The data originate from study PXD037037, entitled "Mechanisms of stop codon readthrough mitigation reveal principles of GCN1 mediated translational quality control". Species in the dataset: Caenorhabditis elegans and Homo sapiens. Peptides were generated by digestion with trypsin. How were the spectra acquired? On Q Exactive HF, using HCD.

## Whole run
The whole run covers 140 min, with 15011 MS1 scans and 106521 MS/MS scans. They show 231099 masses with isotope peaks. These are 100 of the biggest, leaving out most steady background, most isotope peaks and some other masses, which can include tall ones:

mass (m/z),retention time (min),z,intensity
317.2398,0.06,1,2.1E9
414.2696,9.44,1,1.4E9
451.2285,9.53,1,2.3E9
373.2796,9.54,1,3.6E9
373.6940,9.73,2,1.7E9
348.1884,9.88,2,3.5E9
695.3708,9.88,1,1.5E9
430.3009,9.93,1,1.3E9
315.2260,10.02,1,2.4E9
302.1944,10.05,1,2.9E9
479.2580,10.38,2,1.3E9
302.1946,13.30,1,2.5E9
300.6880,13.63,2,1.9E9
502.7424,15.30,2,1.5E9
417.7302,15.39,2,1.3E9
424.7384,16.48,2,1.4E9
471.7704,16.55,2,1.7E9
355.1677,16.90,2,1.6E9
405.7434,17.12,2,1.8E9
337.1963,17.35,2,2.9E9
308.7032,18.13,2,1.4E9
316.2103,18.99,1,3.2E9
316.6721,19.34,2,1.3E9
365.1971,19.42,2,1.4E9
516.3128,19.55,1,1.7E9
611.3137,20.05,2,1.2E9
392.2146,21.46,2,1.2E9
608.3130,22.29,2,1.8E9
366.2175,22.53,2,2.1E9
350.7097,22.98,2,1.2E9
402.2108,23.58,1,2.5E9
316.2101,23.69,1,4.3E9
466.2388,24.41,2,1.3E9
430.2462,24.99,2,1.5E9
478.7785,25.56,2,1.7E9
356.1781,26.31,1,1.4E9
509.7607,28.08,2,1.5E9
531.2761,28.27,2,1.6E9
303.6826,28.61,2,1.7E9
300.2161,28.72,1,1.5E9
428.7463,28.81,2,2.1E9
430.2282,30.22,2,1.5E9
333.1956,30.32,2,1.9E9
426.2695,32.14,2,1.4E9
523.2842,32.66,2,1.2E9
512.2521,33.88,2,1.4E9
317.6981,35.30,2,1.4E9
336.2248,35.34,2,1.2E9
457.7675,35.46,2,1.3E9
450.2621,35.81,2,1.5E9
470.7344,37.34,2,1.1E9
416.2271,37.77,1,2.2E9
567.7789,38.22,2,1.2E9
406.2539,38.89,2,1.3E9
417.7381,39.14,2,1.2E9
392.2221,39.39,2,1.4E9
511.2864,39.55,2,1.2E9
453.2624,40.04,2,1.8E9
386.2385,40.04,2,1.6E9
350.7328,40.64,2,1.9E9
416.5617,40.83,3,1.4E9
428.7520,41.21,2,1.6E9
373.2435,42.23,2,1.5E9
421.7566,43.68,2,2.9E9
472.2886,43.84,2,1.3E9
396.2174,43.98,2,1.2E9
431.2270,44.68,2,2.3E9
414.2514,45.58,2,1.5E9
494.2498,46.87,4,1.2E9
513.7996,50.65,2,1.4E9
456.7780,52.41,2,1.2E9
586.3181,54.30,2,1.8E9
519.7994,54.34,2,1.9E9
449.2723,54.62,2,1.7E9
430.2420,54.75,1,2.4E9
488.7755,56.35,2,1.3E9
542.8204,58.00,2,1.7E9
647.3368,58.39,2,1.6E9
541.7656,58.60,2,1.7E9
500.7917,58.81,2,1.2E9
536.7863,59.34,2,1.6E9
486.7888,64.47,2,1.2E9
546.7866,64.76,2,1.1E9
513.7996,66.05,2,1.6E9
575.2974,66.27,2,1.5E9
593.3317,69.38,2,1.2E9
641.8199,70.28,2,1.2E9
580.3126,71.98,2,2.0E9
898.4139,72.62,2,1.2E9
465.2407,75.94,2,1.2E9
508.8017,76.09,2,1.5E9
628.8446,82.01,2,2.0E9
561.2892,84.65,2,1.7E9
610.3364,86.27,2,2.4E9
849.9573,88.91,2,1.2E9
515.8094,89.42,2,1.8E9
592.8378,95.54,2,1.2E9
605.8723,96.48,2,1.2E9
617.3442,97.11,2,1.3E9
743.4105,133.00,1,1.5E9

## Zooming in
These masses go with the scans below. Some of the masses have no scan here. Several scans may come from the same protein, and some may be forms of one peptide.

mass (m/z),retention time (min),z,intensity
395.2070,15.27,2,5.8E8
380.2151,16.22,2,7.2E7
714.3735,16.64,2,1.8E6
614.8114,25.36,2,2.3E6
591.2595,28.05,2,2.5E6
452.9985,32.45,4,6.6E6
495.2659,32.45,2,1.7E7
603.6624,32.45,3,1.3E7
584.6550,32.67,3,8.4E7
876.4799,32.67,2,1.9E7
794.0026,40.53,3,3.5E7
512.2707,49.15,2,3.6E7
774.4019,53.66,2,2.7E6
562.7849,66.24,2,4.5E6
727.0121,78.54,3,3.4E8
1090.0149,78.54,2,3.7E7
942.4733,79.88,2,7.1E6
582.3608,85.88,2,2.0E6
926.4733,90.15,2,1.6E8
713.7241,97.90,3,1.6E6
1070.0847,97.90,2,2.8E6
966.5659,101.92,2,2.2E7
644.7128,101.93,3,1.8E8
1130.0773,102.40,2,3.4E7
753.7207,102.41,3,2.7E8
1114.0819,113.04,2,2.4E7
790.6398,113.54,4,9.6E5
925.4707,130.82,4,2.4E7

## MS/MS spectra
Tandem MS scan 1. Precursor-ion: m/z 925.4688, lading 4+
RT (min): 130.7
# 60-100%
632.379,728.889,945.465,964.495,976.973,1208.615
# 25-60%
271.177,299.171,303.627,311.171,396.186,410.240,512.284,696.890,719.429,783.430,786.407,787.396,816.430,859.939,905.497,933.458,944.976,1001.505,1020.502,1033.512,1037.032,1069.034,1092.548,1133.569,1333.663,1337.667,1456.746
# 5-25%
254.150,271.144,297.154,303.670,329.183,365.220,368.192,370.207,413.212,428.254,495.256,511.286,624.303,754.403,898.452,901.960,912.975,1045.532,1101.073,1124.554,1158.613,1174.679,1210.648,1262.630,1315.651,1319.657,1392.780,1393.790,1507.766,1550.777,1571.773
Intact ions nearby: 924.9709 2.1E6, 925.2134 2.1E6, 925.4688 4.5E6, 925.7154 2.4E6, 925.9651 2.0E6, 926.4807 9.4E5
Best match: LPGSDVSGRLMGSPPVPGPSAALTTM[Oxidation]QLFSKQN[Deamidated]PSR with an M+1 precursor (prob. 15%); alternatively LPGSDVSGRLMGSPPVPGPSAALTTM[Oxidation]QLFSKQ[Deamidated]NPSR with an M+1 precursor (prob. 5%); alternatively LPGSDVSGRLMGSPPVPGPSAALTTM[Oxidation]Q[Deamidated]LFSKQNPSR with an M+1 precursor (prob. 5%)
Source protein: F-box only protein 28 (FBXO28, Q9NVF7, Homo sapiens), if the peptide is right
Interpreted peaks, assuming the first:
b20^2	944.976
y8	964.495
b14-NH3	1337.667
b16	1550.777

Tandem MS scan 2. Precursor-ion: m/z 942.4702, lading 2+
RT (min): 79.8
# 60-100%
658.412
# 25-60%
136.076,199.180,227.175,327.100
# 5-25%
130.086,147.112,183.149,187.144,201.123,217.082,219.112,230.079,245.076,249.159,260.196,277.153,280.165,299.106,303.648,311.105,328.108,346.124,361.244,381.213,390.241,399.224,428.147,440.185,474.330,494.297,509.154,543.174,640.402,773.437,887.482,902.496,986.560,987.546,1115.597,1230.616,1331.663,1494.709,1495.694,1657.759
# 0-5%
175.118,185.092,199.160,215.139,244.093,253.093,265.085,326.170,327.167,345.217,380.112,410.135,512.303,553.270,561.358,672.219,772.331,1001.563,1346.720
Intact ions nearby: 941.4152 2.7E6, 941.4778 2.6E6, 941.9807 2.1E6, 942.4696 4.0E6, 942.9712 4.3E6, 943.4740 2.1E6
Best match: ILYM[Dioxidation]TDEVNDPSLTIK (prob. 90%)
Source protein: Cytochrome c oxidase subunit 2 (MT-CO2, P00403, Homo sapiens)
Interpreted peaks:
y1-NH3	130.086
immonium Y	136.076
y1	147.112
internal PS	185.092
internal LT-CO	187.144
a2	199.180
internal SL	201.123
internal LT	215.139
internal TD	217.082
b2	227.175
internal DE	245.076
internal LY-CO	249.159
y2	260.196
internal M[Dioxidation]T	265.085
internal LY	277.153
internal YM[Dioxidation]-CO	299.106
internal YM[Dioxidation]	327.100
internal TDE	346.124
y3	361.244
internal M[Dioxidation]TD	380.112
b3	390.241
internal PSLT	399.224
internal YM[Dioxidation]T-H2O	410.135
internal YM[Dioxidation]T	428.147
internal LYM[Dioxidation]	440.185
y4	474.330
internal M[Dioxidation]TDE	509.154
internal YM[Dioxidation]TD	543.174
b4	553.270
y5	561.358
y6-H2O	640.402
y6	658.412
y7	773.437
y8	887.482
y9	986.560
y10	1115.597
y11	1230.616
y12	1331.663
y13	1494.709
y14	1657.759

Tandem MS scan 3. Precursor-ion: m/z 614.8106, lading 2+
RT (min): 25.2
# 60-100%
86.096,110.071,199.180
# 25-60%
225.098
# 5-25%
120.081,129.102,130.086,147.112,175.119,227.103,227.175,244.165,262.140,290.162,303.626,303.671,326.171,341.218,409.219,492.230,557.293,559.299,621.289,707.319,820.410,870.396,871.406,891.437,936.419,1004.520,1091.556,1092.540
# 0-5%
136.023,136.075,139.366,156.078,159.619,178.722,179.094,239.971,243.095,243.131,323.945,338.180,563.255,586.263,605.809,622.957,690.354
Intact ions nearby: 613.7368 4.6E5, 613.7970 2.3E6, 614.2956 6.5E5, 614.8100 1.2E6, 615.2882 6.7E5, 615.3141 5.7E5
Best match: HSLALGSATEDK (prob. 99%)
Source protein: Nucleoporin NUP188 (NUP188, Q5SRE5, Homo sapiens)
Interpreted peaks:
immonium L/I	86.096
immonium H	110.071
y1-H2O	129.102
y1-NH3	130.086
y1	147.112
b2	225.098
y2	262.140
b6^2	290.162
b3	338.180
b4	409.219
y4	492.230
precursor-H2O^2	605.809
y7	707.319
y8	820.410
y9	891.437
y10	1004.520
y11	1091.556

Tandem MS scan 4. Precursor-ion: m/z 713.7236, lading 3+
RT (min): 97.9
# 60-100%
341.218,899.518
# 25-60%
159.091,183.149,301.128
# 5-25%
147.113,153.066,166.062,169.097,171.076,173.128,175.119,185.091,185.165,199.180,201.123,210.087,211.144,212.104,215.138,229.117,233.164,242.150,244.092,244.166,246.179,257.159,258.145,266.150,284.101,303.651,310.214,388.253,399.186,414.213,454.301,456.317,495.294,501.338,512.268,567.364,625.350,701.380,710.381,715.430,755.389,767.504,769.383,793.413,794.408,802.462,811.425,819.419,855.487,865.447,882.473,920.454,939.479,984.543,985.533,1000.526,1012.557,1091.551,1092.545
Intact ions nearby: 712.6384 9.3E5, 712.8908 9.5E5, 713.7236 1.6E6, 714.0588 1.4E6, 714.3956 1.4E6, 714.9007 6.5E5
Best match: APLNVTNTAGTSLPSVDLLQK (prob. 99%)
Source protein: mRNA-decapping enzyme 1A (DCP1A, Q9NPI6, Homo sapiens)
Interpreted peaks:
y1	147.113
b2	169.097
y2-H2O	257.159
y2-NH3	258.145
y3	388.253
internal PSVD	399.186
b5	495.294
y4	501.338
internal PSVDL	512.268
internal PSVDLL	625.350
b7	710.381
y6	715.430
b8-H2O	793.413
b8-NH3	794.408
y7	802.462
b8	811.425
b9-NH3	865.447
b9	882.473
y8	899.518
b10	939.479

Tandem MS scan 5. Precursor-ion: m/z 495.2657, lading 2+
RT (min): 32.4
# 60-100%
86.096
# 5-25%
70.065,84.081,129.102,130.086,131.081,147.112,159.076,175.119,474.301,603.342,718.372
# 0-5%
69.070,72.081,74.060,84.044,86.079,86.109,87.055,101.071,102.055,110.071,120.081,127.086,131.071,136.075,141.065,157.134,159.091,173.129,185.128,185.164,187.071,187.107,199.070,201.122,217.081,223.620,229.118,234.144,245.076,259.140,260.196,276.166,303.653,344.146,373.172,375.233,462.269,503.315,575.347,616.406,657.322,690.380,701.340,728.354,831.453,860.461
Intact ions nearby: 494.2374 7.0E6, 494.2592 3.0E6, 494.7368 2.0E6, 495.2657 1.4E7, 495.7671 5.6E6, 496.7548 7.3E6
Best match: GTLDEK[Carboxymethyl]LR (prob. 75%)
Source protein: Neuronal calcium sensor 1 (NCS1, P62166, Homo sapiens), if the peptide is right
Interpreted peaks:
immonium T	74.060
immonium E-H2O	84.044
immonium L/I	86.096
immonium E	102.055
a2	131.081
b2-H2O	141.065
b2	159.076
y1	175.119
internal LD-CO	201.122
internal DE-CO	217.081
internal LD	229.118
internal DE	245.076
y3	474.301
y4	603.342
y5-NH3	701.340
y5	718.372
y6	831.453

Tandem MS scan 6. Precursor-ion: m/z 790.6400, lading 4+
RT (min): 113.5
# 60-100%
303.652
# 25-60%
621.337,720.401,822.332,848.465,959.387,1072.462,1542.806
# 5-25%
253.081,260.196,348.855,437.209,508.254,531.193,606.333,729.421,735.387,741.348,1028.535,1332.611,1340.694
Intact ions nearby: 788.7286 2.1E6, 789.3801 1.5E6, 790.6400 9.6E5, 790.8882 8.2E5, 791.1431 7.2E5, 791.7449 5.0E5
Best match: IEGHLAVQPTFTEGSLFFLLHGEEC[Carbamidomethyl]AQ[Deamidated]K (prob. 80%)
Source protein: Armadillo repeat-containing protein 10 (ARMC10, Q8N2F6, Homo sapiens), if the peptide is right
Interpreted peaks:
b4	437.209
b6	621.337
b7	720.401
y7	822.332
b8	848.465
y8	959.387
b10-H2O	1028.535
y9	1072.462
y11	1332.611

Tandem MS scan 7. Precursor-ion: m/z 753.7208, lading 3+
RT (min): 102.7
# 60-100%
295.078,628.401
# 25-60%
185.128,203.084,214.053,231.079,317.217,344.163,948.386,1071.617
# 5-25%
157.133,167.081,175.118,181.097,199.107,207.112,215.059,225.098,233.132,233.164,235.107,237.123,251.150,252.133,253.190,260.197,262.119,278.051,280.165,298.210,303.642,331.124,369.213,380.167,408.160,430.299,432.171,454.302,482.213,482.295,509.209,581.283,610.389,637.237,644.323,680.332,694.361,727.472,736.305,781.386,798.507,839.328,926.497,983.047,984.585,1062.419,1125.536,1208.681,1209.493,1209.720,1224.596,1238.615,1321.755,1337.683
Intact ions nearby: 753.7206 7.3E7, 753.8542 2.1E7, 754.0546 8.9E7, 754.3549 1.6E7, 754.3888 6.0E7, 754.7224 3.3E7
Best match: M[Oxidation]M[Oxidation]ITSQDVLHSWAVPTLGLK (prob. 99%)
Source protein: Cytochrome c oxidase subunit 2 (MT-CO2, P00403, Homo sapiens)
Interpreted peaks:
internal PT-H2O	181.097
internal PT	199.107
internal HS	225.098
b2-CH4SO	231.079
internal LH	251.150
y2	260.197
b2	295.078
y3	317.217
internal SQD	331.124
b3-CH4SO	344.163
internal AVPT	369.213
a3	380.167
b3	408.160
y4	430.299
internal TSQD	432.171
internal HSWA	482.213
internal PTLGL	482.295
b4	509.209
y6-H2O	610.389
y6	628.401
y7	727.472
y8	798.507
b7	839.328
y17^2	926.497
y18^2	983.047
y9	984.585
y10	1071.617
y11	1208.681
y12	1321.755

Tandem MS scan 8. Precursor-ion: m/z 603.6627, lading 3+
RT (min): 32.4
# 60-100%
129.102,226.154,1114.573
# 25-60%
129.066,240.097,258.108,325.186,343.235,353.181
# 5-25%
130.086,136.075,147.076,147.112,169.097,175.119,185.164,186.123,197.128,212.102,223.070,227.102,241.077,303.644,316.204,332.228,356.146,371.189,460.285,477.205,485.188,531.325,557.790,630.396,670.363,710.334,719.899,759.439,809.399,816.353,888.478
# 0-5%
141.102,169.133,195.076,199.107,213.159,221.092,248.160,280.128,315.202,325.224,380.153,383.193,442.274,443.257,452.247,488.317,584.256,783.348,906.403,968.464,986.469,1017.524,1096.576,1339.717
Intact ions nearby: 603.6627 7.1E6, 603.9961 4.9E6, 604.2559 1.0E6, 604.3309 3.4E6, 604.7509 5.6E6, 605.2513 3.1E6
Best match: EQIVPKPEEEVAQK[Carbamidomethyl]K (prob. 90%)
Source protein: Large ribosomal subunit protein uL22 (RPL17, P18621, Homo sapiens)
Interpreted peaks:
y1-H2O	129.102
y1-NH3	130.086
y1	147.112
internal VP-CO	169.133
internal IV-CO	185.164
internal VP	197.128
internal PE-CO	199.107
internal IV	213.159
internal PK	226.154
internal PE	227.102
b2-H2O	240.097
b2	258.108
y2-NH3	315.202
internal VPK	325.224
y2	332.228
b3-H2O	353.181
internal PEE	356.146
b3	371.189
y3-H2O	442.274
y3-NH3	443.257
b4-H2O	452.247
y3	460.285
internal PEEE	485.188
y4	531.325
y9^2	557.790
internal PEEEV	584.256
y5	630.396
y11^2	670.363
internal PKPEEE	710.334
y12^2	719.899
y6	759.439
y7	888.478
y8	1017.524
y9	1114.573
y11	1339.717

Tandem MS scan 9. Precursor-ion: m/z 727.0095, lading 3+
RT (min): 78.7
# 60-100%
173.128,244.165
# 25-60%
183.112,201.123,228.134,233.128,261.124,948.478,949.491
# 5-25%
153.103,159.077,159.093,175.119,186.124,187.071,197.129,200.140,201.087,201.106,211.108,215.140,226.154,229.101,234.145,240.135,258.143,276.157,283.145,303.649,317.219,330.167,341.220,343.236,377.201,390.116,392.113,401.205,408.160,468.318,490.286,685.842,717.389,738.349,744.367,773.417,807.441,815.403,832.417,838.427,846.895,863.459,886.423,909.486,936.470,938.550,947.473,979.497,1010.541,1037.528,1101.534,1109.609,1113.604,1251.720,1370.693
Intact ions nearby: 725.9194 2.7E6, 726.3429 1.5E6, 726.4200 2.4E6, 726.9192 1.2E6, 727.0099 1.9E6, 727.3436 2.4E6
Best match: INPYM[Oxidation]SSPC[Carbamidomethyl]HIEMILTEK (prob. 90%)
Source protein: Large ribosomal subunit protein uL22 (RPL17, P18621, Homo sapiens)
Interpreted peaks:
a2	200.140
b2-NH3	211.108
b2	228.134
y2-H2O	258.143
y2	276.157
y3	377.201
y4	490.286
y11^2	685.842
y6-NH3	717.389
y7	863.459
y9	1113.604
y11	1370.693

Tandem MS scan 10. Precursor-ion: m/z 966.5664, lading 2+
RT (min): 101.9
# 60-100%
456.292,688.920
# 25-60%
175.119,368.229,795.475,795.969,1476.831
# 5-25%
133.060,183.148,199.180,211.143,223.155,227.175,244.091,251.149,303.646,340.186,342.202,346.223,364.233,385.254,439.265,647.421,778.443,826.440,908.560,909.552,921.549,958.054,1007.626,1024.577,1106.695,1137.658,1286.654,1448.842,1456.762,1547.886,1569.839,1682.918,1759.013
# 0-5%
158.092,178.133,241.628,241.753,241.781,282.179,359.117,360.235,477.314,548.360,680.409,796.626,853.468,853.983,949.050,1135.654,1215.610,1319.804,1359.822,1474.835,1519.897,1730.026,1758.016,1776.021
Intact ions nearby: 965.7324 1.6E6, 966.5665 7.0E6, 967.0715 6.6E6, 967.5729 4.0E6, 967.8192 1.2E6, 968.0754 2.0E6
Best match: LLDVDNRVVLPIEAPIR (prob. 99%)
Source protein: Cytochrome c oxidase subunit 2 (MT-CO2, P00403, Homo sapiens)
Interpreted peaks:
y1-NH3	158.092
y1	175.119
internal LP-CO	183.148
a2	199.180
internal LP	211.143
b2	227.175
internal API	282.179
internal PIE	340.186
b3	342.202
y3-NH3	368.229
y3	385.254
y4-NH3	439.265
y4	456.292
y6-H2O	680.409
y12^2	688.920
y7-NH3	778.443
y7	795.475
y14^2	795.969
b7	826.440
y8	908.560
precursor-NH3^2	958.054
y9	1007.626
b9	1024.577
y10	1106.695
b10	1137.658
y12-NH3	1359.822
a13	1448.842
y13-NH3	1474.835
b13	1476.831
b14	1547.886
a16	1730.026
b16	1758.016
b16 13C	1759.013

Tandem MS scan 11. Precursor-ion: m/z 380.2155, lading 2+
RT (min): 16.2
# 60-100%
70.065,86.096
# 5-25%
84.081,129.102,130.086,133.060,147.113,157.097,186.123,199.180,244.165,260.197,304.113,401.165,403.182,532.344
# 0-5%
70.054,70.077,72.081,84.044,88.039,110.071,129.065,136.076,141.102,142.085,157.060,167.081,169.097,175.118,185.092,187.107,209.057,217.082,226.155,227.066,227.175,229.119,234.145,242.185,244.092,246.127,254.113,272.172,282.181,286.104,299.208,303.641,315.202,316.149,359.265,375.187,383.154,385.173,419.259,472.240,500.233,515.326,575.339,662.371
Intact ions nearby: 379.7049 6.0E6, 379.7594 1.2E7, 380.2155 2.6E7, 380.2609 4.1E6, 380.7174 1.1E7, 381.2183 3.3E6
Best match: PSSEVIK (prob. 65%)
Interpreted peaks:
immonium P	70.065
immonium V	72.081
immonium E-H2O	84.044
immonium K-NH3	84.081
immonium L/I	86.096
y1-H2O	129.102
y1-NH3	130.086
y1	147.113
a2	157.097
b2-H2O	167.081
b2	185.092
internal SE	217.082
internal EV	229.119
y2-H2O	242.185
b3-H2O	254.113
y2	260.197
internal SSE-H2O	286.104
internal SSE	304.113
internal SEV	316.149
y3	359.265
b4-H2O	383.154
b4	401.165
internal SSEV	403.182
a5	472.240
b5	500.233
y5	575.339
y6	662.371

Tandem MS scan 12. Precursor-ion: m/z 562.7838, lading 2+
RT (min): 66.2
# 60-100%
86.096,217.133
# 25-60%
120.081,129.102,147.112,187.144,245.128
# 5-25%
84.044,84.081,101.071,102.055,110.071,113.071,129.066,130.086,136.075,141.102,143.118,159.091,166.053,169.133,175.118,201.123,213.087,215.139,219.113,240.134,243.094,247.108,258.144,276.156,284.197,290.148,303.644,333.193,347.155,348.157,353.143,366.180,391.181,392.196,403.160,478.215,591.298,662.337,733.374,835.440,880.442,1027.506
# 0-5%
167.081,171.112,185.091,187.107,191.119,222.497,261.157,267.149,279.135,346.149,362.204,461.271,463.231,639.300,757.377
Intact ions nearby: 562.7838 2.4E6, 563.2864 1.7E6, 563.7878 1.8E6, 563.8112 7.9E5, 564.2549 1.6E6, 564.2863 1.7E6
Best match: PFFAAISDEK (prob. 99%)
Source protein: HEAT repeat-containing protein 1 (HEATR1, Q9H583, Homo sapiens)
Interpreted peaks:
immonium E-H2O	84.044
immonium K-NH3	84.081
immonium L/I	86.096
immonium E	102.055
immonium F	120.081
y1-H2O	129.102
y1-NH3	130.086
y1	147.112
internal FA-CO	191.119
internal IS	201.123
a2	217.133
internal FA	219.113
b2	245.128
y2-H2O	258.144
y2	276.156
internal FAA	290.148
internal FFA	366.180
y3	391.181
b3	392.196
b4	463.231
y4	478.215
y5	591.298
y6	662.337
y7	733.374
y8	880.442
y9	1027.506

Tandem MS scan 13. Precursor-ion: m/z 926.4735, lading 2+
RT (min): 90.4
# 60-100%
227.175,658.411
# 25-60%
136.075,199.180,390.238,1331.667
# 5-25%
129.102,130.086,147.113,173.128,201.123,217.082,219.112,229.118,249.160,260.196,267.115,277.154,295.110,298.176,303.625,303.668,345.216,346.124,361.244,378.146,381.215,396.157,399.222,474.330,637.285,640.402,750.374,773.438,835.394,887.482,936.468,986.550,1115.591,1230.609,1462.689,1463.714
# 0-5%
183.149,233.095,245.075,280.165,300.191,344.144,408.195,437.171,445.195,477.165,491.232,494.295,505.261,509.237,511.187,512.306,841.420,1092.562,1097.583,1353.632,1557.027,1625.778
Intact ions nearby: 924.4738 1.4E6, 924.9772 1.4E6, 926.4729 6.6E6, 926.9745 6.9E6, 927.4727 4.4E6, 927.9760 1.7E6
Compared with scan 2, the neutral mass is about 31.99 Da lighter. The peaks in common include scan 2's y4, y6, y7, y8, y9, y10, y11 and y12. Shifted by that mass: scan 2's y14 to 1625.778.
Best match: ILYMTDEVNDPSLTIK (prob. 99%)
Source protein: Cytochrome c oxidase subunit 2 (MT-CO2, P00403, Homo sapiens)
Interpreted peaks:
y1-H2O	129.102
y1-NH3	130.086
immonium Y	136.075
y1	147.113
internal SL-CO	173.128
a2	199.180
internal SL	201.123
internal TD	217.082
b2	227.175
internal EV	229.118
internal MT	233.095
internal DE	245.075
internal LY-CO	249.160
y2	260.196
internal YM-CO	267.115
internal LY	277.154
internal PSL-H2O	280.165
internal YM	295.110
internal PSL	298.176
internal DEV	344.144
internal TDE	346.124
y3	361.244
internal YMT-H2O	378.146
b3	390.238
internal YMT	396.157
internal PSLT	399.222
internal LYM	408.195
internal TDEV	445.195
y4	474.330
internal MTDE	477.165
internal YMTD	511.187
internal PSLTI	512.306
y6-H2O	640.402
y6	658.411
y7	773.438
y8	887.482
y9	986.550
y10-H2O	1097.583
y10	1115.591
y11	1230.609
y12	1331.667
y14	1625.778

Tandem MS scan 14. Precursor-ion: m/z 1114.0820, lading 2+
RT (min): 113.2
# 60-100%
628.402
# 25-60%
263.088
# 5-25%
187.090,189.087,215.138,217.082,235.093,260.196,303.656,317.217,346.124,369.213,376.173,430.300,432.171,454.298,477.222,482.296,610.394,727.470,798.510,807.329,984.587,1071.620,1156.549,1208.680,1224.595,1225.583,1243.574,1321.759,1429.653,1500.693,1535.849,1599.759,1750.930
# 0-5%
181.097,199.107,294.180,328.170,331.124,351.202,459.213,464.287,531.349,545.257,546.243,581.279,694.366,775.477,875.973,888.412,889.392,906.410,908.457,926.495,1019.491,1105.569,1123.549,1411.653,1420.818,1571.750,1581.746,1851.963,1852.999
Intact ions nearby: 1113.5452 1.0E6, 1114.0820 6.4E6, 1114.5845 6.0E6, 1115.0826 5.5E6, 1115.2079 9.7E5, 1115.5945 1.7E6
Compared with scan 7, the neutral mass is about 31.99 Da lighter. Shared peaks include that scan's y6, y7, y8, y9, y10, y11, y12 and y17^2. Moved by the same mass: that scan's b2 to 263.088, b3 to 376.173, b4 to 477.222, b7 to 807.329.
Best match: MMITSQDVLHSWAVPTLGLK (prob. 99%)
Source protein: Cytochrome c oxidase subunit 2 (MT-CO2, P00403, Homo sapiens)
Interpreted peaks:
internal PT-H2O	181.097
internal TS	189.087
internal PT	199.107
internal IT	215.138
a2	235.093
y2	260.196
b2	263.088
y3	317.217
internal SQD	331.124
internal AVPT	369.213
b3	376.173
y4	430.300
internal TSQD	432.171
b4-H2O	459.213
b4	477.222
internal PTLGL	482.296
y5	531.349
b5-H2O	546.243
y6-H2O	610.394
y6	628.402
y7	727.470
y8	798.510
b7	807.329
y16^2	875.973
b8-NH3	889.392
b8	906.410
y17^2	926.495
y9	984.587
b9	1019.491
y10	1071.620
precursor-NH3^2	1105.569
b10	1156.549
y11	1208.680
b11-H2O	1225.583
b11	1243.574
y12	1321.759
b12-H2O	1411.653
y13	1420.818
b12	1429.653
b13	1500.693
y14	1535.849
b14-H2O	1581.746
b14	1599.759
y16	1750.930
y17	1851.963

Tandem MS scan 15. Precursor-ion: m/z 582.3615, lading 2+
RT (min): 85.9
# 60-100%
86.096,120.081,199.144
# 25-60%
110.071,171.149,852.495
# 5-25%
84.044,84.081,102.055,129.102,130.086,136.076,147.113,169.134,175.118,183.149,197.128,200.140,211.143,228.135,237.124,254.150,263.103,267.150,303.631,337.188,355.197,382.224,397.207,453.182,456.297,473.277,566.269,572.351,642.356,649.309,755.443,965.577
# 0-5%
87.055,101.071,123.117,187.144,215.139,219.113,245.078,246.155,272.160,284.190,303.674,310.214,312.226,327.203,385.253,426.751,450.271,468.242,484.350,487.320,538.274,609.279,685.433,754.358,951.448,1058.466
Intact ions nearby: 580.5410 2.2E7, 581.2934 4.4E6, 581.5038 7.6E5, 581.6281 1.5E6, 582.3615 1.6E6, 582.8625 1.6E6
Against scan 10, this peptide measures about 768.41 Da lighter. Shared peaks include that scan's y1, y3 and y4.
Best match: VVLPIE[Carbamidomethyl]APIR (prob. 90%)
Source protein: Cytochrome c oxidase subunit 2 (MT-CO2, P00403, Homo sapiens)
Interpreted peaks:
immonium L/I	86.096
a2	171.149
y1	175.118
internal LP-CO	183.149
b2	199.144
internal LP	211.143
internal VLP	310.214
b3	312.226
y3	385.253
internal PIE[Carbamidomethyl]	397.207
y7^2	426.751
y4	456.297
internal PIE[Carbamidomethyl]A	468.242
y5	642.356
y6	755.443
y7	852.495
y8	965.577

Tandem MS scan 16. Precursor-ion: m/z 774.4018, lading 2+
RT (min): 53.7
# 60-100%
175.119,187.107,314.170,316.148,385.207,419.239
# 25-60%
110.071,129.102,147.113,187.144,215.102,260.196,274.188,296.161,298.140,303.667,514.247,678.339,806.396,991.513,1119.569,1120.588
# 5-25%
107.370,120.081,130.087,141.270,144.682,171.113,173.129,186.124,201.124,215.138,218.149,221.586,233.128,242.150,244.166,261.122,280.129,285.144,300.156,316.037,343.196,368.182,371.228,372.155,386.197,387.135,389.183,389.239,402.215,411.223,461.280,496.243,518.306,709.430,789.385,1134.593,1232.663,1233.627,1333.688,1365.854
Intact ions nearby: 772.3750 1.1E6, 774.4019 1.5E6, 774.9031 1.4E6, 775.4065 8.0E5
Best match: DVTLQK[Carbamidomethyl]QC[Carbamidomethyl]VPFR (prob. 75%)
Source protein: Large ribosomal subunit protein uL22 (RPL17, P18621, Homo sapiens), if the peptide is right
Interpreted peaks:
immonium F	120.081
internal VT-CO	173.129
y1	175.119
a2	187.107
internal TL-CO	187.144
internal VT	201.124
b2	215.102
internal TL	215.138
internal LQ	242.150
b3-H2O	298.140
b3	316.148
internal TLQ	343.196
y3-NH3	402.215
b4-H2O	411.223
y3	419.239
y4	518.306
y5	678.339
y6	806.396
y7	991.513
y8	1119.569
y9	1232.663
y10	1333.688

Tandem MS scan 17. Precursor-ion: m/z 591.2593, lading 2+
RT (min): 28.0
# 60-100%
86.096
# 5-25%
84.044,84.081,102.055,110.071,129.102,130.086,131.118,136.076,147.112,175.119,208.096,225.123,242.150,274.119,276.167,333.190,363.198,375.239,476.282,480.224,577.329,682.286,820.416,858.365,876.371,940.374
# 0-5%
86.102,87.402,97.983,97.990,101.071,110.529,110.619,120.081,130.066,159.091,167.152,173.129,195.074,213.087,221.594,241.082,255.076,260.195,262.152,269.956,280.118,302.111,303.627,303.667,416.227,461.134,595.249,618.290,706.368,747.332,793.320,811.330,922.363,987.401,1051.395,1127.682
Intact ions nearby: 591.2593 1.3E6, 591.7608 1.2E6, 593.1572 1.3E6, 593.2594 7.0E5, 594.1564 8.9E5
Best match: IQEESDM[Oxidation]WK (prob. 99%)
Source protein: Uncharacterized protein NKAPD1 (NKAPD1, Q6ZUT1, Homo sapiens)
Interpreted peaks:
immonium E-H2O	84.044
immonium K-NH3	84.081
immonium L/I	86.096
immonium Q	101.071
immonium E	102.055
y1-H2O	129.102
y1-NH3	130.086
y1	147.112
immonium W	159.091
b2-NH3	225.123
b2	242.150
y2	333.190
y3-CH4SO	416.227
y3	480.224
y4	595.249
y5-CH4SO	618.290
y5	682.286
y6-CH4SO	747.332
y6-H2O	793.320
y6	811.330
y7-CH4SO	876.371
y7-H2O	922.363
y7	940.374
y8-NH3	1051.395

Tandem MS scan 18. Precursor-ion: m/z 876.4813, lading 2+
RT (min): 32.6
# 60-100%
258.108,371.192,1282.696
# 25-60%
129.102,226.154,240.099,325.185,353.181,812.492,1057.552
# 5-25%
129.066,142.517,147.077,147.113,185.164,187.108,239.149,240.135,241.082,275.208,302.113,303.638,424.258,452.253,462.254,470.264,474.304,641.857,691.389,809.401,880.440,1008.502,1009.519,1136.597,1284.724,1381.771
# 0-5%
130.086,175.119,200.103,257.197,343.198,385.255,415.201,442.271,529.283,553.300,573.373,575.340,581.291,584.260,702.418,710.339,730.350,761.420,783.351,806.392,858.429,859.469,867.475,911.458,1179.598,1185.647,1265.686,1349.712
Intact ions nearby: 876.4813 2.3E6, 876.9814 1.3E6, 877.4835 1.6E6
Against scan 8, the neutral mass is about 57.02 Da lighter. The peaks in common include that scan's b2, b3 and y1. Shifted by that mass: scan 8's y2 to 275.208, y4 to 474.304, y5 to 573.373, y6 to 702.418, y9 to 1057.552.
Best match: EQIVPKPEEEVAQKK (prob. 99%)
Source protein: Large ribosomal subunit protein uL22 (RPL17, P18621, Homo sapiens)
Interpreted peaks:
y1-H2O	129.102
y1-NH3	130.086
y1	147.113
internal AQ	200.103
internal PK	226.154
b2-H2O	240.099
b2-NH3	241.082
y2-H2O	257.197
b2	258.108
y2	275.208
a3	343.198
b3-H2O	353.181
b3	371.192
y3-H2O	385.255
b4-H2O	452.253
b4	470.264
y4	474.304
y9^2	529.283
y5	573.373
b10-H2O^2	581.291
internal PEEEV	584.260
y11^2	641.857
y12^2	691.389
y6	702.418
internal PKPEEE	710.339
precursor-H2O^2	867.475
y9	1057.552
b10	1179.598
y10	1185.647
y11-NH3	1265.686
y11	1282.696
b12	1349.712
y12	1381.771

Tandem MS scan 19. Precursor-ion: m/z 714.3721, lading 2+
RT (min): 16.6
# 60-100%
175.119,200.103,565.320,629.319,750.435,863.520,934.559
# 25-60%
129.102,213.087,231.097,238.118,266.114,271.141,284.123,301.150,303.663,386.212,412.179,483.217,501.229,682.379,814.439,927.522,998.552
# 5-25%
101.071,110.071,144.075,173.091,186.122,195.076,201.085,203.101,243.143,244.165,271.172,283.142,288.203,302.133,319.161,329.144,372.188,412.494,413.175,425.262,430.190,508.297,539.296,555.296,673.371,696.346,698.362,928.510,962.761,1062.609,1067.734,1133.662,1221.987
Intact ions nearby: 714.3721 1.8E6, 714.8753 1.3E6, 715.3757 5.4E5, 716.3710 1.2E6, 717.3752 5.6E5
Best match: ETAQAIK[Carbamidomethyl]GM[Oxidation]HIR (prob. 75%)
Source protein: Large ribosomal subunit protein uL22 (RPL17, P18621, Homo sapiens), if the peptide is right
Interpreted peaks:
immonium Q	101.071
immonium H	110.071
internal TA	173.091
y1	175.119
internal AQ	200.103
a2	203.101
b2-H2O	213.087
b2	231.097
internal K[Carbamidomethyl]G	243.143
internal AQA	271.141
y2-NH3	271.172
internal TAQ-H2O	283.142
b3-H2O	284.123
y2	288.203
internal TAQ	301.150
b3	302.133
internal TAQA	372.188
b4-H2O	412.179
y3	425.262
b4	430.190
b5-H2O	483.217
b5	501.229
y4-CH4SO	508.297
y9-NH3^2	555.296
y5-CH4SO	565.320
y5	629.319
precursor-CH4SO^2	682.379
y6-CH4SO	750.435
y6	814.439
y7-CH4SO	863.520
y7	927.522
y8-CH4SO	934.559
y8	998.552
y9-CH4SO	1062.609

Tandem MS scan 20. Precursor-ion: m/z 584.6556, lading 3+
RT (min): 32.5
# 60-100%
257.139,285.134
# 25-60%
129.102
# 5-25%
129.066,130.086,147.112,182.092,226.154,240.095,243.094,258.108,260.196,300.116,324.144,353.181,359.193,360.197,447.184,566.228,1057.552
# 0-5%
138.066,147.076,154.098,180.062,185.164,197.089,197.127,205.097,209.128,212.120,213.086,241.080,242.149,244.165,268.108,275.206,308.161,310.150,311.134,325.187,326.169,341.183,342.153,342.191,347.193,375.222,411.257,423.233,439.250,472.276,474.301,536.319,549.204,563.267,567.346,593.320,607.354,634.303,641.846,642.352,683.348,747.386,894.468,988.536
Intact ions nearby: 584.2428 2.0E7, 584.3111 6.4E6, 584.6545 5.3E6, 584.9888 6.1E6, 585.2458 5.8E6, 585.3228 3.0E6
The same neutral mass as scan 18, at another charge and at about the same time. The peaks in common include scan 18's b2, y1, y2, y4, y9 and y11^2.
Best match: EQIVPKPEEEVAQKK (prob. 90%)
Source protein: Large ribosomal subunit protein uL22 (RPL17, P18621, Homo sapiens)
Interpreted peaks:
y1-H2O	129.102
y1-NH3	130.086
y1	147.112
b2-H2O	240.095
b2-NH3	241.080
b2	258.108
y2	275.206
b3-H2O	353.181
y4	474.301
y10^2	593.320
y11^2	641.846
y11^2 13C	642.352
y9	1057.552

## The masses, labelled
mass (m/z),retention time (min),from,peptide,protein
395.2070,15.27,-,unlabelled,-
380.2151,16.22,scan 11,PSSEVIK (uncertain),-
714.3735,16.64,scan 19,ETAQAIK[Carbamidomethyl]GM[Oxidation]HIR (uncertain),"RPL17, if the peptide is right"
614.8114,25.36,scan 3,HSLALGSATEDK,NUP188
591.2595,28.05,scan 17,IQEESDM[Oxidation]WK,NKAPD1
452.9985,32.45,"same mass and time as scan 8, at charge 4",EQIVPKPEEEVAQK[Carbamidomethyl]K,RPL17
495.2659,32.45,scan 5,GTLDEK[Carboxymethyl]LR (uncertain),"NCS1, if the peptide is right"
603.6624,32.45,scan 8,EQIVPKPEEEVAQK[Carbamidomethyl]K,RPL17
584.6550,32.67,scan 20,EQIVPKPEEEVAQKK,RPL17
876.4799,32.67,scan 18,EQIVPKPEEEVAQKK,RPL17
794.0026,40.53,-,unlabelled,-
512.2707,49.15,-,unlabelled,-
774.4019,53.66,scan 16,DVTLQK[Carbamidomethyl]QC[Carbamidomethyl]VPFR (uncertain),"RPL17, if the peptide is right"
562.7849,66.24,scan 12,PFFAAISDEK,HEATR1
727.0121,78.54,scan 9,INPYM[Oxidation]SSPC[Carbamidomethyl]HIEMILTEK,RPL17
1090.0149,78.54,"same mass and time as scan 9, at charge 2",INPYM[Oxidation]SSPC[Carbamidomethyl]HIEMILTEK,RPL17
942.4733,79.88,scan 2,ILYM[Dioxidation]TDEVNDPSLTIK,MT-CO2
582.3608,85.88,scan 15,VVLPIE[Carbamidomethyl]APIR,MT-CO2
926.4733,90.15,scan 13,ILYMTDEVNDPSLTIK,MT-CO2
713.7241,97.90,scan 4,APLNVTNTAGTSLPSVDLLQK,DCP1A
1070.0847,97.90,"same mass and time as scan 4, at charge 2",APLNVTNTAGTSLPSVDLLQK,DCP1A
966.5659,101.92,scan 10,LLDVDNRVVLPIEAPIR,MT-CO2
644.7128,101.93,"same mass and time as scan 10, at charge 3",LLDVDNRVVLPIEAPIR,MT-CO2
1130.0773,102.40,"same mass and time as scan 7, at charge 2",M[Oxidation]M[Oxidation]ITSQDVLHSWAVPTLGLK,MT-CO2
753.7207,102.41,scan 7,M[Oxidation]M[Oxidation]ITSQDVLHSWAVPTLGLK,MT-CO2
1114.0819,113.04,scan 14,MMITSQDVLHSWAVPTLGLK,MT-CO2
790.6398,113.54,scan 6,IEGHLAVQPTFTEGSLFFLLHGEEC[Carbamidomethyl]AQ[Deamidated]K (uncertain),"ARMC10, if the peptide is right"
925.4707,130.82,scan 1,LPGSDVSGRLMGSPPVPGPSAALTTM[Oxidation]QLFSKQN[Deamidated]PSR with an M+1 precursor (only a guess),"FBXO28, if the peptide is right"

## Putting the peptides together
- Scans 2, 7, 10, 13, 14 and 15: 4 peptides of Cytochrome c oxidase subunit 2 (MT-CO2, P00403, Homo sapiens). These scans cover residues 83-98 and 135-171 of its 227 residues.
- Scans 8, 9, 18 and 20: 2 peptides of Large ribosomal subunit protein uL22 (RPL17, P18621, Homo sapiens). These scans cover residues 136-168 of its 184 residues. Scans 16 and 19 may belong here too.